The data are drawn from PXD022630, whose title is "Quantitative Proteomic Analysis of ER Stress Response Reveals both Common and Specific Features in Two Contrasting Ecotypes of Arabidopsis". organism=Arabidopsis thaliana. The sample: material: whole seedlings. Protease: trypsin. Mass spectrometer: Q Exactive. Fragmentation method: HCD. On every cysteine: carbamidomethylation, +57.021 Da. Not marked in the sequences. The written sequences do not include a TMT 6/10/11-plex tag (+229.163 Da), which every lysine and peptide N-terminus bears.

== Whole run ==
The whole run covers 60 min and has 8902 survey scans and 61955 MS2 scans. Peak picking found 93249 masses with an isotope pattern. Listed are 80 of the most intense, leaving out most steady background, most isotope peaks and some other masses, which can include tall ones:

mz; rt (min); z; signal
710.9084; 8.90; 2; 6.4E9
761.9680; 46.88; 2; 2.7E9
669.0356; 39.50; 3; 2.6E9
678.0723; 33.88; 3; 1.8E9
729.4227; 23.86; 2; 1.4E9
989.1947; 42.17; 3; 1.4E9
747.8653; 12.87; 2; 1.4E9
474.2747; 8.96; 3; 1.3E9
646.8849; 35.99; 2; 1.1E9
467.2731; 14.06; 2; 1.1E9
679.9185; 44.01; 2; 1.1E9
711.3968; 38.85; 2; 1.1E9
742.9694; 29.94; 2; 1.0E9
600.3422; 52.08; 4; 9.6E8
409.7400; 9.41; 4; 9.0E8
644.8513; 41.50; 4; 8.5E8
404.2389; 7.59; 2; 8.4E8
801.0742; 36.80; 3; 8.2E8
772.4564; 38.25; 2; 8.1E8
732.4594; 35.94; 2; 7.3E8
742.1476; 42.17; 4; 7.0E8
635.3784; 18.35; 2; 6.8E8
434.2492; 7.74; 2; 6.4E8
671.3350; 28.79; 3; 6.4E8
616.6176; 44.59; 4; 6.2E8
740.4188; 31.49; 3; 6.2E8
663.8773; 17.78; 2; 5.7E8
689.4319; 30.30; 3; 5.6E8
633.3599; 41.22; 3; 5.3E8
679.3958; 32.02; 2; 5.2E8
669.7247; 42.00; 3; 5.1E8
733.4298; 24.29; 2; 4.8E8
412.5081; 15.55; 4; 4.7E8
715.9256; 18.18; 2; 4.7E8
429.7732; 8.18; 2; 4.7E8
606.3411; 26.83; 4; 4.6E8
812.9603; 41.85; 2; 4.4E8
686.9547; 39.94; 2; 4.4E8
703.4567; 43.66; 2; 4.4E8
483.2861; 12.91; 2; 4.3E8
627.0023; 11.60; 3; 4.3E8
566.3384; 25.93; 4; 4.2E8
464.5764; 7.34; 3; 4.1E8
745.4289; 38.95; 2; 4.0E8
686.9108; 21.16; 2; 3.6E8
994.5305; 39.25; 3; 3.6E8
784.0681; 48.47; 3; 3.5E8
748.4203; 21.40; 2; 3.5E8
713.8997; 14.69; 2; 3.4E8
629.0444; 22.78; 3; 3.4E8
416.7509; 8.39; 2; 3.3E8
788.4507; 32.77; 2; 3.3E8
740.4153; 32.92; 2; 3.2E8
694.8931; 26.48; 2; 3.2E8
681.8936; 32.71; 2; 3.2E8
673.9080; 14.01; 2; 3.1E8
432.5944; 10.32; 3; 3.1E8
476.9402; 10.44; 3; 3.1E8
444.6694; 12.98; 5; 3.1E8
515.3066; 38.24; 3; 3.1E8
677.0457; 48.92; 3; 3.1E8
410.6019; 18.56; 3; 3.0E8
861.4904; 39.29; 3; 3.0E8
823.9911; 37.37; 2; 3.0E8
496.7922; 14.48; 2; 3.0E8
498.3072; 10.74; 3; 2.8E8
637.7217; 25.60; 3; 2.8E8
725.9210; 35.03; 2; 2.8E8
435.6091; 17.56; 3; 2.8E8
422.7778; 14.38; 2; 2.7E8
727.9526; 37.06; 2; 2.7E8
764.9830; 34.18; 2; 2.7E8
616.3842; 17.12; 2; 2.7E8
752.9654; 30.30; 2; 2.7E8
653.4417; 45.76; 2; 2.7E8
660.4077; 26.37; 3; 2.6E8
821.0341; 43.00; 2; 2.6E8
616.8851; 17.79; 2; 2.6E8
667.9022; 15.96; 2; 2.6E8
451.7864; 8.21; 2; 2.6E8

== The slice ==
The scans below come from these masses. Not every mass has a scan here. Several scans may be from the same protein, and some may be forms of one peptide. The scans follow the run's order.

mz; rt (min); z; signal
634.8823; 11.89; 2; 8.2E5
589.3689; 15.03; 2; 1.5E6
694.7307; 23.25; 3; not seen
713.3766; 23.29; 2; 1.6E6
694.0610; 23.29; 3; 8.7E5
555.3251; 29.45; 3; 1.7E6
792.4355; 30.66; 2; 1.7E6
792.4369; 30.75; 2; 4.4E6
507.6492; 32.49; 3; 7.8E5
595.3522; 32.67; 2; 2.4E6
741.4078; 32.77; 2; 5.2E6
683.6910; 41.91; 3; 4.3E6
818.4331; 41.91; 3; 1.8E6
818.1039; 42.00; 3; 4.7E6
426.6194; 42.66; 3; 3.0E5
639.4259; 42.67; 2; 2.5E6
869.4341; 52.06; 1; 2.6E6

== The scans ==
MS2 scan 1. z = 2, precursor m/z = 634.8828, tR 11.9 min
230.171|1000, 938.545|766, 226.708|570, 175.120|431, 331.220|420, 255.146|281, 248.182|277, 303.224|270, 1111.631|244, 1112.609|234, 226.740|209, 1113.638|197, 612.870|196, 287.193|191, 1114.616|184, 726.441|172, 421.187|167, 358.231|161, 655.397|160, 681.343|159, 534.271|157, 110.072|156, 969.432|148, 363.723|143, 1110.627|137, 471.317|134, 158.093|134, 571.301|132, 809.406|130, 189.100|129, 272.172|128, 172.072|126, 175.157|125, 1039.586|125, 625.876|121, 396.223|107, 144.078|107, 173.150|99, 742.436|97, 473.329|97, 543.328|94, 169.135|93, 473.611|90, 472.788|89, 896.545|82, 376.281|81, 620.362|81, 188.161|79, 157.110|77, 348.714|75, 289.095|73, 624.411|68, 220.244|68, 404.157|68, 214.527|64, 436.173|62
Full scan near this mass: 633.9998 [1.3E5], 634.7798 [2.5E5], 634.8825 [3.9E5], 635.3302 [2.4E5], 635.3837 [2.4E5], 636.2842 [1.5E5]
Leading candidate: TPVQAVATPR (near certain, 99%)
Protein: Cytochrome P450 98A3 (CYP98A3, O22203)
Identified fragments: 157.110 y1-H2O, 158.093 y1-NH3, 175.120 y1, 230.171 tag ion, 255.146 y2-NH3, 272.172 y2, 303.224 a1, 331.220 b1, 396.223 int PVQA, 543.328 y5, 625.876 p-H2O++, 655.397 b4, 726.441 b5, 896.545 b7, 938.545 y9

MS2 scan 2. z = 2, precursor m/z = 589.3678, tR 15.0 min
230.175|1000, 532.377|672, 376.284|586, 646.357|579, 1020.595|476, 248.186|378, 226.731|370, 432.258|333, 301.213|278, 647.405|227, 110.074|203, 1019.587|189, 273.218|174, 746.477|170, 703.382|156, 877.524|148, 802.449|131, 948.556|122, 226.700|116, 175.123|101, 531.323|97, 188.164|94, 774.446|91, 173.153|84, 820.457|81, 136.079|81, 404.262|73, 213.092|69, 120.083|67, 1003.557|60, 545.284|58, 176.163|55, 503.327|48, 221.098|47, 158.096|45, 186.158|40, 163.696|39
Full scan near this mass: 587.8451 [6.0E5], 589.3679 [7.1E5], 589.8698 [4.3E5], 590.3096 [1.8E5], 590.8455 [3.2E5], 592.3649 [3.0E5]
Leading candidate: AMVDGVK (near certain, 99%)
Protein: UDP-glycosyltransferase 92A1 (UGT92A1, Q9LXV0)
Identified fragments: 230.175 tag ion, 273.218 a1, 301.213 b1, 376.284 y1, 404.262 a2, 432.258 b2, 503.327 a3, 531.323 b3, 532.377 y3, 646.357 b4, 647.405 y4, 703.382 b5, 746.477 y5, 774.446 a6, 802.449 b6, 877.524 y6

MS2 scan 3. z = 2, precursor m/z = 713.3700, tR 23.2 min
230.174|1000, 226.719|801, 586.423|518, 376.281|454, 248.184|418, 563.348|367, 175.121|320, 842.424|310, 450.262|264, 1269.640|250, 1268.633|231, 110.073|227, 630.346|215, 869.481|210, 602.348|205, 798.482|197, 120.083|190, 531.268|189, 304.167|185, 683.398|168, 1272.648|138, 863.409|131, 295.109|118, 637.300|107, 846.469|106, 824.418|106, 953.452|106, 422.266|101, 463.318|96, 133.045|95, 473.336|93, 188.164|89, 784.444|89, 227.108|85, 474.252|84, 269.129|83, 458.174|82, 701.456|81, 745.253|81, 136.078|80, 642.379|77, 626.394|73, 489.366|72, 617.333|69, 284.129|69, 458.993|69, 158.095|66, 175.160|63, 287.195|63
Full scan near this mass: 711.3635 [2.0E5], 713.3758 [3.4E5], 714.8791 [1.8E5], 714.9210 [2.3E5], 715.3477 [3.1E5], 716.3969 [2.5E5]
Leading candidate: GYLPEGFEER (near certain, 99%)
Protein: UDP-glycosyltransferase 92A1 (UGT92A1, Q9LXV0)
Identified fragments: 120.083 imm F, 136.078 imm Y, 158.095 y1-NH3, 175.121 y1, 230.174 tag ion, 284.129 int PEG, 287.195 b1, 304.167 y2, 422.266 a2, 450.262 b2, 563.348 b3, 637.300 y5, 846.469 b6, 863.409 y7

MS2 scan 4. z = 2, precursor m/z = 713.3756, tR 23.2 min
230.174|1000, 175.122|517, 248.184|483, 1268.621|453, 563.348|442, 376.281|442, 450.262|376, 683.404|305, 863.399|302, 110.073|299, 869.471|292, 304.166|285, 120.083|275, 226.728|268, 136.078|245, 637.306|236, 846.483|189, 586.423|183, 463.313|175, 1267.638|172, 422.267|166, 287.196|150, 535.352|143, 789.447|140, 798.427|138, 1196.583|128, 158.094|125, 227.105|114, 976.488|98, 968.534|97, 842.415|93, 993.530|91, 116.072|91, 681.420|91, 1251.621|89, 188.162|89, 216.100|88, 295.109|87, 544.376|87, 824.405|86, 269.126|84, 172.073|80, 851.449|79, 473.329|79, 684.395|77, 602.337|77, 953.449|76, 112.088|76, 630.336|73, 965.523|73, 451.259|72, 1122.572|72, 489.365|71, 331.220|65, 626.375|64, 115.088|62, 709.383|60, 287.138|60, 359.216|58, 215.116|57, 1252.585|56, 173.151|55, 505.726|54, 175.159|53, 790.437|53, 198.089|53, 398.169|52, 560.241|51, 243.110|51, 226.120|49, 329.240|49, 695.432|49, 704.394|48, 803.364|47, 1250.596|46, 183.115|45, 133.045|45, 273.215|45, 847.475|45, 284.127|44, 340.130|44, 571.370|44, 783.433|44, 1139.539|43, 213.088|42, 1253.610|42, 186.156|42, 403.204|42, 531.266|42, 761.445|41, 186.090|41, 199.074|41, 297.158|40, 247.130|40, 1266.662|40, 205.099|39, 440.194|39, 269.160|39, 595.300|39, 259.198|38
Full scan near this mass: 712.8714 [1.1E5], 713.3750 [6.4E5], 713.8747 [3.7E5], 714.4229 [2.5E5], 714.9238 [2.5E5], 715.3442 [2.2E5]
Same precursor as scan 3 and at about the same time. The peaks in common include that scan's b1, b2, b3, y1, y2, y5 and y7.
Leading candidate: GYLPEGFEER (near certain, 99%)
Protein: UDP-glycosyltransferase 92A1 (UGT92A1, Q9LXV0)
Identified fragments: 112.088 imm R-NH3, 120.083 imm F, 136.078 imm Y, 158.094 y1-NH3, 175.122 y1, 230.174 tag ion, 259.198 a1, 284.127 int PEG, 287.138 y2-NH3, 287.196 b1, 304.166 y2, 422.267 a2, 450.262 b2, 451.259 b2 13C, 535.352 a3, 560.241 int PEGFE, 563.348 b3, 637.306 y5, 761.445 a5, 789.447 b5, 790.437 b5 13C, 863.399 y7, 976.488 y8, 993.530 b7, 1122.572 b8, 1139.539 y9, 1251.621 b9

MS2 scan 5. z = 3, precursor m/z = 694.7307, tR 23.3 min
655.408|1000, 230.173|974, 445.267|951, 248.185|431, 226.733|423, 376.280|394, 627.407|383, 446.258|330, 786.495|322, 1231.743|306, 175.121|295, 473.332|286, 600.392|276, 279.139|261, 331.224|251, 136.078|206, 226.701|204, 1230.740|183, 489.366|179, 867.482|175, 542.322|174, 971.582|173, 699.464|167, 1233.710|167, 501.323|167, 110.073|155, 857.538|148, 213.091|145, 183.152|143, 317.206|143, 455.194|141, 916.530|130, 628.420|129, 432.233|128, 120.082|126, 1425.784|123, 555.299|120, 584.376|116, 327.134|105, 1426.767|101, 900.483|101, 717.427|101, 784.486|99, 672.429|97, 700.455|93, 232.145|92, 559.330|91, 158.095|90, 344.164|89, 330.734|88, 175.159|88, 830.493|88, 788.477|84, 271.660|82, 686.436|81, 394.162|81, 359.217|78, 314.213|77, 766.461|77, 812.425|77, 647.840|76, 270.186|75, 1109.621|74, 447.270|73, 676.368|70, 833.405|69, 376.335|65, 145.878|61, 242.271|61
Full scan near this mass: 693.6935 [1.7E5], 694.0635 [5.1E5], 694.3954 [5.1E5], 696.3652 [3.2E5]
Leading candidate: SQPIPDNQNASVVAVVGR as its M+2 isotope (near certain, 99%)
Protein: Protein disulfide isomerase-like 1-6 (PDIL1-6, Q66GQ3)
Identified fragments: 158.095 y1-NH3, 175.121 y1, 230.173 tag ion, 232.145 y2, 270.186 int VVA, 317.206 b1, 327.134 int PDN, 445.267 b2, 455.194 int PDNQ, 501.323 y5, 542.322 b3, 600.392 y6, 627.407 a4, 628.420 a4 13C, 655.408 b4, 699.464 y7, 700.455 y7 13C, 786.495 y8, 857.538 y9, 867.482 b6, 971.582 y10, 1425.784 y14, 1426.767 y14 13C

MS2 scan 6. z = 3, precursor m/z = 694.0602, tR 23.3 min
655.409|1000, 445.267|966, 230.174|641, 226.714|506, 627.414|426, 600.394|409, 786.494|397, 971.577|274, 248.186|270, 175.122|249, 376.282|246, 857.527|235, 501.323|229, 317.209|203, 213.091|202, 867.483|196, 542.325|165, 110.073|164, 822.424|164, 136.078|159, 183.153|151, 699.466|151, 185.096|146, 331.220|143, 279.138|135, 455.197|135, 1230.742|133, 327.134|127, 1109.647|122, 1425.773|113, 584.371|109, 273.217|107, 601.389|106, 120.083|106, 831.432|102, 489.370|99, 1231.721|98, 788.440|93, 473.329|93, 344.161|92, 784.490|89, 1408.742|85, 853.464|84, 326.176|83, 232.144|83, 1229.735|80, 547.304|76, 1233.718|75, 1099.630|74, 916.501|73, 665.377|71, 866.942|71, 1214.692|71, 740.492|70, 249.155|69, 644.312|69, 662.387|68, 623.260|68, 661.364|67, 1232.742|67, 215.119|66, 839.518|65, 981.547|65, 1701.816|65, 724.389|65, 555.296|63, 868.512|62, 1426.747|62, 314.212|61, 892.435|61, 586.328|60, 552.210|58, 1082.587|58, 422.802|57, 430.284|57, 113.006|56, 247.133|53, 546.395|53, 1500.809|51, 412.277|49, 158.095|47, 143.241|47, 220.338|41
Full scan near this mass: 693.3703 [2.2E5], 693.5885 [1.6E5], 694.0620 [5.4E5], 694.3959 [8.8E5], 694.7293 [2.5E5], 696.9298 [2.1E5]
Leading candidate: SQPIPDNQNASVVAVVGR (near certain, 99%)
Protein: Protein disulfide isomerase-like 1-6 (PDIL1-6, Q66GQ3)
Identified fragments: 158.095 y1-NH3, 175.122 y1, 185.096 int PD-CO, 213.091 int PD, 215.119 y2-NH3, 230.174 tag ion, 232.144 y2, 317.209 b1, 326.176 int IPD, 327.134 int PDN, 331.220 y3, 412.277 y4-H2O, 430.284 y4, 445.267 b2, 455.197 int PDNQ, 501.323 y5, 542.325 b3, 600.394 y6, 601.389 y6 13C, 627.414 a4, 655.409 b4, 699.466 y7, 786.494 y8, 839.518 y9-H2O, 857.527 y9, 867.483 b6, 971.577 y10, 981.547 b7, 1099.630 y11, 1408.742 y14-NH3, 1425.773 y14

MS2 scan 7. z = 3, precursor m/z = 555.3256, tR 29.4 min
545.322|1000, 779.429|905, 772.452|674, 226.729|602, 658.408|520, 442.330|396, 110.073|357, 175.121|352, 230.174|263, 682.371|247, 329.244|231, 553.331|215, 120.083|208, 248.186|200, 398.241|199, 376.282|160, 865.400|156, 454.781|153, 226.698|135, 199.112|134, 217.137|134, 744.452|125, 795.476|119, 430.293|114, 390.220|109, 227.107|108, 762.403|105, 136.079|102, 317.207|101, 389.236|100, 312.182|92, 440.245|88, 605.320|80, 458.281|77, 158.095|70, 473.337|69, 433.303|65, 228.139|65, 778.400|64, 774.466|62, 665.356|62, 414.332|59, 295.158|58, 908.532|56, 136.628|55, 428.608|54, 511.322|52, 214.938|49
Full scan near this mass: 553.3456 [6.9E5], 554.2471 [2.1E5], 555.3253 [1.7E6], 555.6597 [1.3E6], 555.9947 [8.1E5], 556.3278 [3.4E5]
Leading candidate: SIDLNLPELQHR (near certain, 99%)
Protein: hypothetical protein (AT9943_LOCUS20348, A0A5S9Y881)
Identified fragments: 110.073 imm H, 158.095 y1-NH3, 175.121 y1, 199.112 int PE-CO, 227.107 int PE, 228.139 int LN, 230.174 tag ion, 295.158 y2-NH3, 312.182 y2, 317.207 b1, 390.220 y6++, 430.293 b2, 440.245 y3, 545.322 b3, 553.331 y4, 605.320 int PELQH, 658.408 b4, 682.371 y5, 744.452 a5, 762.403 y6-NH3, 772.452 b5, 779.429 y6

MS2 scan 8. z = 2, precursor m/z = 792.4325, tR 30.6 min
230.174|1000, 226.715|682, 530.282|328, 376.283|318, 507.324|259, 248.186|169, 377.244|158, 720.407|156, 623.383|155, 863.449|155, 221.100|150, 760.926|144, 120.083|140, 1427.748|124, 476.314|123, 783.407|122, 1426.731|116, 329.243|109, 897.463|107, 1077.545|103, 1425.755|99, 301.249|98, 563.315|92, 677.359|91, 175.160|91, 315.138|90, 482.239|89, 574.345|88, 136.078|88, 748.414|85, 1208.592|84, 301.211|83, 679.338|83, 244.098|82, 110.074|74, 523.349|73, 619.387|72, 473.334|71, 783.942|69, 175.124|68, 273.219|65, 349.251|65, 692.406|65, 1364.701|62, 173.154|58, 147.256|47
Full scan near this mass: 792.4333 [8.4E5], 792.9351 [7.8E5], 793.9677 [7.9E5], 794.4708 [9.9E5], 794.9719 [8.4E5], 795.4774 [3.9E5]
Leading candidate: FLEEDVDMK (near certain, 99%)
Protein: Cytochrome P450 98A3 (CYP98A3, O22203)
Identified fragments: 120.083 imm F, 230.174 tag ion, 349.251 a1, 376.283 y1, 377.244 b1, 507.324 y2, 748.414 b4, 863.449 b5, 1077.545 b7, 1208.592 b8

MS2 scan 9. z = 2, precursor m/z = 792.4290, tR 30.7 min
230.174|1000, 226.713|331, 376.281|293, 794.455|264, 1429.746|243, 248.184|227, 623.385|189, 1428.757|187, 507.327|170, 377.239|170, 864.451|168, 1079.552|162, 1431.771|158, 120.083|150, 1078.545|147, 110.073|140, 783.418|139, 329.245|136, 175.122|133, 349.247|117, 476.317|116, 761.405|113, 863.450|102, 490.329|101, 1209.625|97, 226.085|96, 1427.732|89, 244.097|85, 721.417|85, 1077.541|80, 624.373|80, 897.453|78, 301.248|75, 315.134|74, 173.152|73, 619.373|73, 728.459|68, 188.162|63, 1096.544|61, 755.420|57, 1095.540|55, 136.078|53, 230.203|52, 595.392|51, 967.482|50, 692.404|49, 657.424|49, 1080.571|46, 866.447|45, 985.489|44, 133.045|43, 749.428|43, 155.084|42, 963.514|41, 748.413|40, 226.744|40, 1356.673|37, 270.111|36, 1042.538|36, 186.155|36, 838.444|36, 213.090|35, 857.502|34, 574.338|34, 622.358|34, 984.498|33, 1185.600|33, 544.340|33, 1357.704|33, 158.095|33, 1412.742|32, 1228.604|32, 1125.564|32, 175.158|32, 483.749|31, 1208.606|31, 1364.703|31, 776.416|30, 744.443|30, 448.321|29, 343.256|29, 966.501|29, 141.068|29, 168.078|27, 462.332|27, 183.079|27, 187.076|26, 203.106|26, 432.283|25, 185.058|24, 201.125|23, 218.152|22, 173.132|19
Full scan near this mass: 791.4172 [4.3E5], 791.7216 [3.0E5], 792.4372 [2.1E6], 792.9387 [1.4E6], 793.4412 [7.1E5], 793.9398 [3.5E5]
Same precursor as scan 8 and at about the same time. Recurring here: scan 8's b1, b4, b5, b7, b8, y1 and y2.
Leading candidate: FLEEDVDMK (near certain, 99%)
Protein: Cytochrome P450 98A3 (CYP98A3, O22203)
Identified fragments: 120.083 imm F, 230.174 tag ion, 349.247 a1, 376.281 y1, 377.239 b1, 462.332 a2, 490.329 b2, 507.327 y2, 619.373 b3, 622.358 y3, 721.417 y4, 748.413 b4, 783.418 p-H2O++, 863.450 b5, 1077.541 b7, 1208.606 b8

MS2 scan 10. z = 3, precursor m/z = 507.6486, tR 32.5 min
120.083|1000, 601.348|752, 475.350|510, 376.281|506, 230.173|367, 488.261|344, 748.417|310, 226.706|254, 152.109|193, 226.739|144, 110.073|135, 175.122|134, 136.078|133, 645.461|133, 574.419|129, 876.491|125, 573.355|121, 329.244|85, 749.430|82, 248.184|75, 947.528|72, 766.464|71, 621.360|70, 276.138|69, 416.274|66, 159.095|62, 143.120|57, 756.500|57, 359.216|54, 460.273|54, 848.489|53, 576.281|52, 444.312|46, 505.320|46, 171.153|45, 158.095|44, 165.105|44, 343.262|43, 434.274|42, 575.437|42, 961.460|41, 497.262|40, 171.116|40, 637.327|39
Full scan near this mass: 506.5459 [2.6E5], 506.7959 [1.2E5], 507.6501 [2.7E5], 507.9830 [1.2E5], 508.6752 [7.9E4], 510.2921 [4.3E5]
Leading candidate: EEIFQAVVK (near certain, 99%)
Protein: E3 ubiquitin-protein ligase KEG (KEG, Q9FY48)
Identified fragments: 120.083 imm F, 143.120 int AV-CO, 171.116 int AV, 230.173 tag ion, 276.138 int FQ, 359.216 b1, 376.281 y1, 460.273 a2, 475.350 y2, 488.261 b2, 573.355 a3, 574.419 y3, 601.348 b3, 645.461 y4, 748.417 b4, 749.430 b4 13C, 756.500 y5-NH3, 848.489 a5, 876.491 b5, 947.528 b6

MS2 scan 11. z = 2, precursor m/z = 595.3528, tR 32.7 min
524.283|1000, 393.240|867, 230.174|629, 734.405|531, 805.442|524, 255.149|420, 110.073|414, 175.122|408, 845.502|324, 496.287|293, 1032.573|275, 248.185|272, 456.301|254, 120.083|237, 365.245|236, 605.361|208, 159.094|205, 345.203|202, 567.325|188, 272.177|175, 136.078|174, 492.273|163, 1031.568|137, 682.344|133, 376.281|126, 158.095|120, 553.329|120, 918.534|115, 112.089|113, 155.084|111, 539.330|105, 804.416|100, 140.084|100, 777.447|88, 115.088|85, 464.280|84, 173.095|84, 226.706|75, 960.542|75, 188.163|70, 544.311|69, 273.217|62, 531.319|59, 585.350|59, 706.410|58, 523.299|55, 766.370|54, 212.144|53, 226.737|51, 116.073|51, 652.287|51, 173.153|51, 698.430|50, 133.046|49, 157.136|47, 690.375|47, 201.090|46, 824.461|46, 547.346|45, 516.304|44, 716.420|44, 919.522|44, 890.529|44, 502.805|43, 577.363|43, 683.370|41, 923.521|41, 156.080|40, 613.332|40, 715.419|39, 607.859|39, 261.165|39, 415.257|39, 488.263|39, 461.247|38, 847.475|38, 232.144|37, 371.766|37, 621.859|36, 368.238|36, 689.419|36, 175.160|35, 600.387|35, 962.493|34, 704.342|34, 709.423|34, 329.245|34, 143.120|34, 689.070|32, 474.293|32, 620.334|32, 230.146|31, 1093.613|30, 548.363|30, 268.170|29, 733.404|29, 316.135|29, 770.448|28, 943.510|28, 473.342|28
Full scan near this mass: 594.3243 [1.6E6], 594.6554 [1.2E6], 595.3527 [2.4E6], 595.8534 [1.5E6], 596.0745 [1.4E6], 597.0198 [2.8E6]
Leading candidate: DFLEALPR (near certain, 99%)
Protein: E3 ubiquitin-protein ligase KEG (KEG, Q9FY48)
Identified fragments: 112.089 imm R-NH3, 120.083 imm F, 158.095 y1-NH3, 175.122 y1, 230.174 tag ion, 255.149 y2-NH3, 272.177 y2, 345.203 b1, 368.238 y3-NH3, 456.301 y4, 461.247 int FLEA, 464.280 a2, 492.273 b2, 577.363 a3, 585.350 y5, 605.361 b3, 698.430 y6, 706.410 a4, 734.405 b4, 777.447 a5, 805.442 b5, 845.502 y7, 890.529 a6, 918.534 b6, 919.522 b6 13C
Further peaks fit a co-eluting peptide: AGGECLTFDQLALR [z=3] - 415.257 b3, 600.387 y5, 704.342 b5, 715.419 y6

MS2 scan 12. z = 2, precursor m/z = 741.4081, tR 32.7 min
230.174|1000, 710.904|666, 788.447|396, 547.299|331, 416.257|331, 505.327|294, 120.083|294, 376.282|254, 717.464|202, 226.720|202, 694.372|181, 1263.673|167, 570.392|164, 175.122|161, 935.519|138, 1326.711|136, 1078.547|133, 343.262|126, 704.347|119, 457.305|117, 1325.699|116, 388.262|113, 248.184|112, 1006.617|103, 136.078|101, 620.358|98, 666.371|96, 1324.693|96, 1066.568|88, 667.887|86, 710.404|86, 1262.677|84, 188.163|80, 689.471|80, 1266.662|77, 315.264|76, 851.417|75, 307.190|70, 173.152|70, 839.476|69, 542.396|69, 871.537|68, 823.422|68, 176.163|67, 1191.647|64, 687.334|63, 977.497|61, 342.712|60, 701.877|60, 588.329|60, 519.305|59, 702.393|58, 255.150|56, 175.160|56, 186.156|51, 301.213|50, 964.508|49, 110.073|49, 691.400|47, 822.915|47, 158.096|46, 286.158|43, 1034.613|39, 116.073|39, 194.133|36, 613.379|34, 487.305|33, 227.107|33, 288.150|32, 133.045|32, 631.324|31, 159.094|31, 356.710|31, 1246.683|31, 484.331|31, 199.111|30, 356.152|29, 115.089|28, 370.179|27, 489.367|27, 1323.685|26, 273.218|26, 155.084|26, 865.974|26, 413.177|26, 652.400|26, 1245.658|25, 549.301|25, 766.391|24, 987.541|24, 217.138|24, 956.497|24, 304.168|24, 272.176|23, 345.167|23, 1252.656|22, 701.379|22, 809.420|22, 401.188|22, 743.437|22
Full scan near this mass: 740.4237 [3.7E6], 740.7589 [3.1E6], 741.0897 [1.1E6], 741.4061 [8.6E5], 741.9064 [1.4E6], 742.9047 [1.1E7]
Leading candidate: WMFPADEK (near certain, 99%)
Protein: Cytochrome P450 98A3 (CYP98A3, O22203)
Identified fragments: 120.083 imm F, 159.094 imm W, 230.174 tag ion, 376.282 y1, 388.262 a1, 413.177 int PADE, 416.257 b1, 505.327 y2, 519.305 a2, 547.299 b2, 620.358 y3, 666.371 a3, 691.400 y4, 694.372 b3, 788.447 y5, 935.519 y6, 977.497 b6, 1066.568 y7

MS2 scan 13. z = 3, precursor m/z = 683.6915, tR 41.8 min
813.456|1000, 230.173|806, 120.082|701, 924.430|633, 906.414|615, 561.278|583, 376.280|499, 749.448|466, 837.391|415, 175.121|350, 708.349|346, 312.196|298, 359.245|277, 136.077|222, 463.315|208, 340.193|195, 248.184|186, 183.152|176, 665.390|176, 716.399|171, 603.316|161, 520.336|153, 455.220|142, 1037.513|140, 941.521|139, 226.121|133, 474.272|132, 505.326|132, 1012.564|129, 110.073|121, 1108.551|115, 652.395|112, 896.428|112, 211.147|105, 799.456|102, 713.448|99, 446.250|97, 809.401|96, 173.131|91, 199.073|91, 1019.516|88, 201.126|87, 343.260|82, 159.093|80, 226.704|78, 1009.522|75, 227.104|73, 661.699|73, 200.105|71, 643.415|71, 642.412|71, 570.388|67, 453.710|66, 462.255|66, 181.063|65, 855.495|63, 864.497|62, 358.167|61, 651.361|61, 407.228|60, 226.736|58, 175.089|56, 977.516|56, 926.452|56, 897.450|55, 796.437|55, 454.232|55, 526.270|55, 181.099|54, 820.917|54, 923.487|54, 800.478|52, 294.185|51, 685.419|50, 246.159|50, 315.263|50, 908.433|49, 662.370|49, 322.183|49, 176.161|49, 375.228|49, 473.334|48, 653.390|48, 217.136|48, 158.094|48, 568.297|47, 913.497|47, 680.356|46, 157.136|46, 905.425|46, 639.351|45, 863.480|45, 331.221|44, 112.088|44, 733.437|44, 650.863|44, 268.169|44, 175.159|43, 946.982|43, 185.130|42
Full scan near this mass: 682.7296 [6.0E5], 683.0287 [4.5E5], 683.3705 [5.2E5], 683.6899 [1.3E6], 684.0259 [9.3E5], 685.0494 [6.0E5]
Leading candidate: TDDFESLAQPLEDIAR (near certain, 99%)
Protein: Protein disulfide isomerase-like 1-6 (PDIL1-6, Q66GQ3)
Identified fragments: 112.088 imm R-NH3, 120.082 imm F, 157.136 int LA-CO, 158.094 y1-NH3, 173.131 int SL-CO, 175.121 y1, 183.152 int PL-CO, 185.130 int LA, 200.105 int AQ, 201.126 int SL, 211.147 int PL, 226.121 int QP, 230.173 tag ion, 246.159 y2, 322.183 int PLE-H2O, 331.221 b1, 340.193 int PLE, 358.167 int LED, 359.245 y3, 407.228 y7++, 446.250 b2, 455.220 int PLED, 462.255 y8-H2O++, 474.272 y4, 561.278 b3, 568.297 int PLEDI, 603.316 y5, 639.351 int PLEDIA, 680.356 a4, 708.349 b4, 716.399 y6, 796.437 y7-NH3, 809.401 a5, 813.456 y7, 837.391 b5, 896.428 a6, 906.414 b6-H2O, 924.430 b6, 941.521 y8, 1009.522 a7, 1012.564 y9, 1037.513 b7, 1108.551 b8

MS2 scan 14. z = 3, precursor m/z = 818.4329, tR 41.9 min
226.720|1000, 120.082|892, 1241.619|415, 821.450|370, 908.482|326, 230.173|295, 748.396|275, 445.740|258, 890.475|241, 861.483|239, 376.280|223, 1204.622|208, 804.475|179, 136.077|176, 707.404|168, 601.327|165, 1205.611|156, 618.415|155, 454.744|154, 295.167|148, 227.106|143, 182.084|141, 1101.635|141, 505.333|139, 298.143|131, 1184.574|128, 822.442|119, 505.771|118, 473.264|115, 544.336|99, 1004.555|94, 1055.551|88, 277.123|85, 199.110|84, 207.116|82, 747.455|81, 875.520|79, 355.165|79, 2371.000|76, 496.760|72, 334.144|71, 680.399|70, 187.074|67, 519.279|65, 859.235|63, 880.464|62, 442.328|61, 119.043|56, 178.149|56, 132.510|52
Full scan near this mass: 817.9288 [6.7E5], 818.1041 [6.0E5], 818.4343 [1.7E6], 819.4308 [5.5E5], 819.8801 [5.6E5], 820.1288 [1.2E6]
Leading candidate: QDQFLLDDFPEAGEIEK as its M+1 isotope (near certain, 99%)
Protein: UDP-glycosyltransferase 92A1 (UGT92A1, Q9LXV0)
Identified fragments: 120.082 imm F, 230.173 tag ion, 298.143 int PEA, 355.165 int PEAG, 376.280 y1, 473.264 b2, 505.333 y2, 601.327 b3, 618.415 y3, 747.455 y4, 748.396 b4, 804.475 y5, 861.483 b5, 875.520 y6, 1004.555 y7, 1101.635 y8, 1204.622 b8, 1205.611 b8 13C

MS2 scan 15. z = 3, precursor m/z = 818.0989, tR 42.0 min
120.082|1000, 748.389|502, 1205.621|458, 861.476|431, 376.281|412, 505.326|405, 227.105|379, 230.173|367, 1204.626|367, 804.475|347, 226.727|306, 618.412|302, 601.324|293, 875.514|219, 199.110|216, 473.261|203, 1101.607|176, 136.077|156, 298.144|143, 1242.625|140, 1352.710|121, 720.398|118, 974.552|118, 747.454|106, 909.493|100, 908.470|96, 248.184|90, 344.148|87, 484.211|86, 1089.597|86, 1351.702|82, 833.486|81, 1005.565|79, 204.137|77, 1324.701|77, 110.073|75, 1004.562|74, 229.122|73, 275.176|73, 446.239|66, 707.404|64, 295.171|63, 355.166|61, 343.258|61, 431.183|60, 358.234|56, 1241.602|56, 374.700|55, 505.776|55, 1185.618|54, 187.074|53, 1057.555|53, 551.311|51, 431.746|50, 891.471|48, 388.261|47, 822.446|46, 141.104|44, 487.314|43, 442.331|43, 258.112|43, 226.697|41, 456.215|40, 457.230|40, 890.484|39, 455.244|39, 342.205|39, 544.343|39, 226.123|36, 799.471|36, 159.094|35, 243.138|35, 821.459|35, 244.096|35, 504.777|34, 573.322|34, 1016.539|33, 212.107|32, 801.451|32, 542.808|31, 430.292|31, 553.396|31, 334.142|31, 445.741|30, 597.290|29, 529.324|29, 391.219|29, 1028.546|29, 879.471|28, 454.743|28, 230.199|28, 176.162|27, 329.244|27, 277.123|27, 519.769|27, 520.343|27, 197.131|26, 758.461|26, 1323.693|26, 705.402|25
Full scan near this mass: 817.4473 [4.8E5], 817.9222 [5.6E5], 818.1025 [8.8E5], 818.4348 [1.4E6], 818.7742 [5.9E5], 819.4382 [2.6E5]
Leading candidate: QDQFLLDDFPEAGEIEK (near certain, 99%)
Protein: UDP-glycosyltransferase 92A1 (UGT92A1, Q9LXV0)
Identified fragments: 120.082 imm F, 187.074 int GE, 199.110 int PE-CO, 227.105 int PE, 229.122 int LD, 230.173 tag ion, 243.138 int EI, 244.096 int DQ, 258.112 int EAG, 298.144 int PEA, 342.205 int LLD, 344.148 int LDD, 355.166 int PEAG, 358.234 b1, 376.281 y1, 455.244 b2-H2O, 457.230 int LLDD, 473.261 b2, 484.211 int PEAGE, 487.314 y2-H2O, 505.326 y2, 551.311 y8++, 573.322 a3, 597.290 int PEAGEI, 601.324 b3, 618.412 y3, 720.398 a4, 747.454 y4, 748.389 b4, 804.475 y5, 833.486 a5, 861.476 b5, 875.514 y6, 974.552 b6, 1004.562 y7, 1005.565 y7 13C, 1089.597 b7, 1101.607 y8, 1204.626 b8, 1205.621 b8 13C, 1323.693 a9, 1351.702 b9, 1352.710 b9 13C

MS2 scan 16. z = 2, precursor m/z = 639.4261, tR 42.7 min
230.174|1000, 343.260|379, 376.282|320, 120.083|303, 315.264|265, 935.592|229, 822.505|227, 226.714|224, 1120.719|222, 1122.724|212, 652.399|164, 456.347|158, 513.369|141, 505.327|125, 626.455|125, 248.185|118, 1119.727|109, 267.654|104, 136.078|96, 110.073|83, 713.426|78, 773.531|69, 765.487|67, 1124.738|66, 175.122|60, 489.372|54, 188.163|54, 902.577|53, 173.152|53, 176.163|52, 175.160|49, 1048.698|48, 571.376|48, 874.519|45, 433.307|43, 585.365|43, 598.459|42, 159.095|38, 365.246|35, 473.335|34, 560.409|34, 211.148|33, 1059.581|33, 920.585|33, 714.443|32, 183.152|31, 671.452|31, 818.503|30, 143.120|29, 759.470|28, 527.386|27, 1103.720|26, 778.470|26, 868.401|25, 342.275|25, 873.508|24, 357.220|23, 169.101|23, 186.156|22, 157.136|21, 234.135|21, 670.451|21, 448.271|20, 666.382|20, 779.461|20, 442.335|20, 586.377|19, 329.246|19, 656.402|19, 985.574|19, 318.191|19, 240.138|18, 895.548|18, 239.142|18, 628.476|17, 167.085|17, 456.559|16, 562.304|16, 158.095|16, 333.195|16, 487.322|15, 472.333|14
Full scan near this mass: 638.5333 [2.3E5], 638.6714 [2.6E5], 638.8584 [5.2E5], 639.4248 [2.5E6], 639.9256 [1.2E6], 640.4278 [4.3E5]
Leading candidate: ILGLFEK (near certain, 99%)
Protein: Protein disulfide isomerase-like 1-6 (PDIL1-6, Q66GQ3)
Identified fragments: 120.083 imm F, 230.174 tag ion, 315.264 a1, 318.191 int GLF, 343.260 b1, 376.282 y1, 456.347 b2, 487.322 y2-H2O, 505.327 y2, 513.369 b3, 598.459 a4, 626.455 b4, 652.399 y3, 765.487 y4, 773.531 b5, 822.505 y5, 902.577 b6, 935.592 y6

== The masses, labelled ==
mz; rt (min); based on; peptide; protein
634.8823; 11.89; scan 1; TPVQAVATPR; CYP98A3
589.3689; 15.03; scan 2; AMVDGVK; UGT92A1
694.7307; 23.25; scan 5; SQPIPDNQNASVVAVVGR as its M+2 isotope; PDIL1-6
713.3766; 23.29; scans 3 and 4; GYLPEGFEER; UGT92A1
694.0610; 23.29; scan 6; SQPIPDNQNASVVAVVGR; PDIL1-6
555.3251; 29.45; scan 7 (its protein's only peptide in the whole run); SIDLNLPELQHR; hypothetical protein (A0A5S9Y881) (rests on one peptide)
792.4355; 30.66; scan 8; FLEEDVDMK; CYP98A3
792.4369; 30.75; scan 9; FLEEDVDMK; CYP98A3
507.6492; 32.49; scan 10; EEIFQAVVK; KEG
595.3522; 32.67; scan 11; DFLEALPR; KEG
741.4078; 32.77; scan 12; WMFPADEK; CYP98A3
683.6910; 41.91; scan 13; TDDFESLAQPLEDIAR; PDIL1-6
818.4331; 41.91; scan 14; QDQFLLDDFPEAGEIEK as its M+1 isotope; UGT92A1
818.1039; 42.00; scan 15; QDQFLLDDFPEAGEIEK; UGT92A1
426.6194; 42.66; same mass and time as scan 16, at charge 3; ILGLFEK; PDIL1-6
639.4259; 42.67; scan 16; ILGLFEK; PDIL1-6
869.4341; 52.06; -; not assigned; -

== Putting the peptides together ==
- Scans 1, 8, 9 and 12: 3 peptides of Cytochrome P450 98A3 (CYP98A3, O22203). These scans cover residues 230-237, 414-422 and 486-495 of its 508 residues.
- Scans 2, 3, 4, 14 and 15: 3 peptides of UDP-glycosyltransferase 92A1 (UGT92A1, Q9LXV0). These scans cover residues 177-193, 335-344 and 461-467 of its 488 residues.
- Scans 5, 6, 13 and 16: 3 peptides of Protein disulfide isomerase-like 1-6 (PDIL1-6, Q66GQ3). These scans cover residues 205-211, 316-331 and 407-424 of its 534 residues.
- Scans 10 and 11: 2 peptides of E3 ubiquitin-protein ligase KEG (KEG, Q9FY48). These scans cover residues 373-381 and 836-843 of its 1625 residues.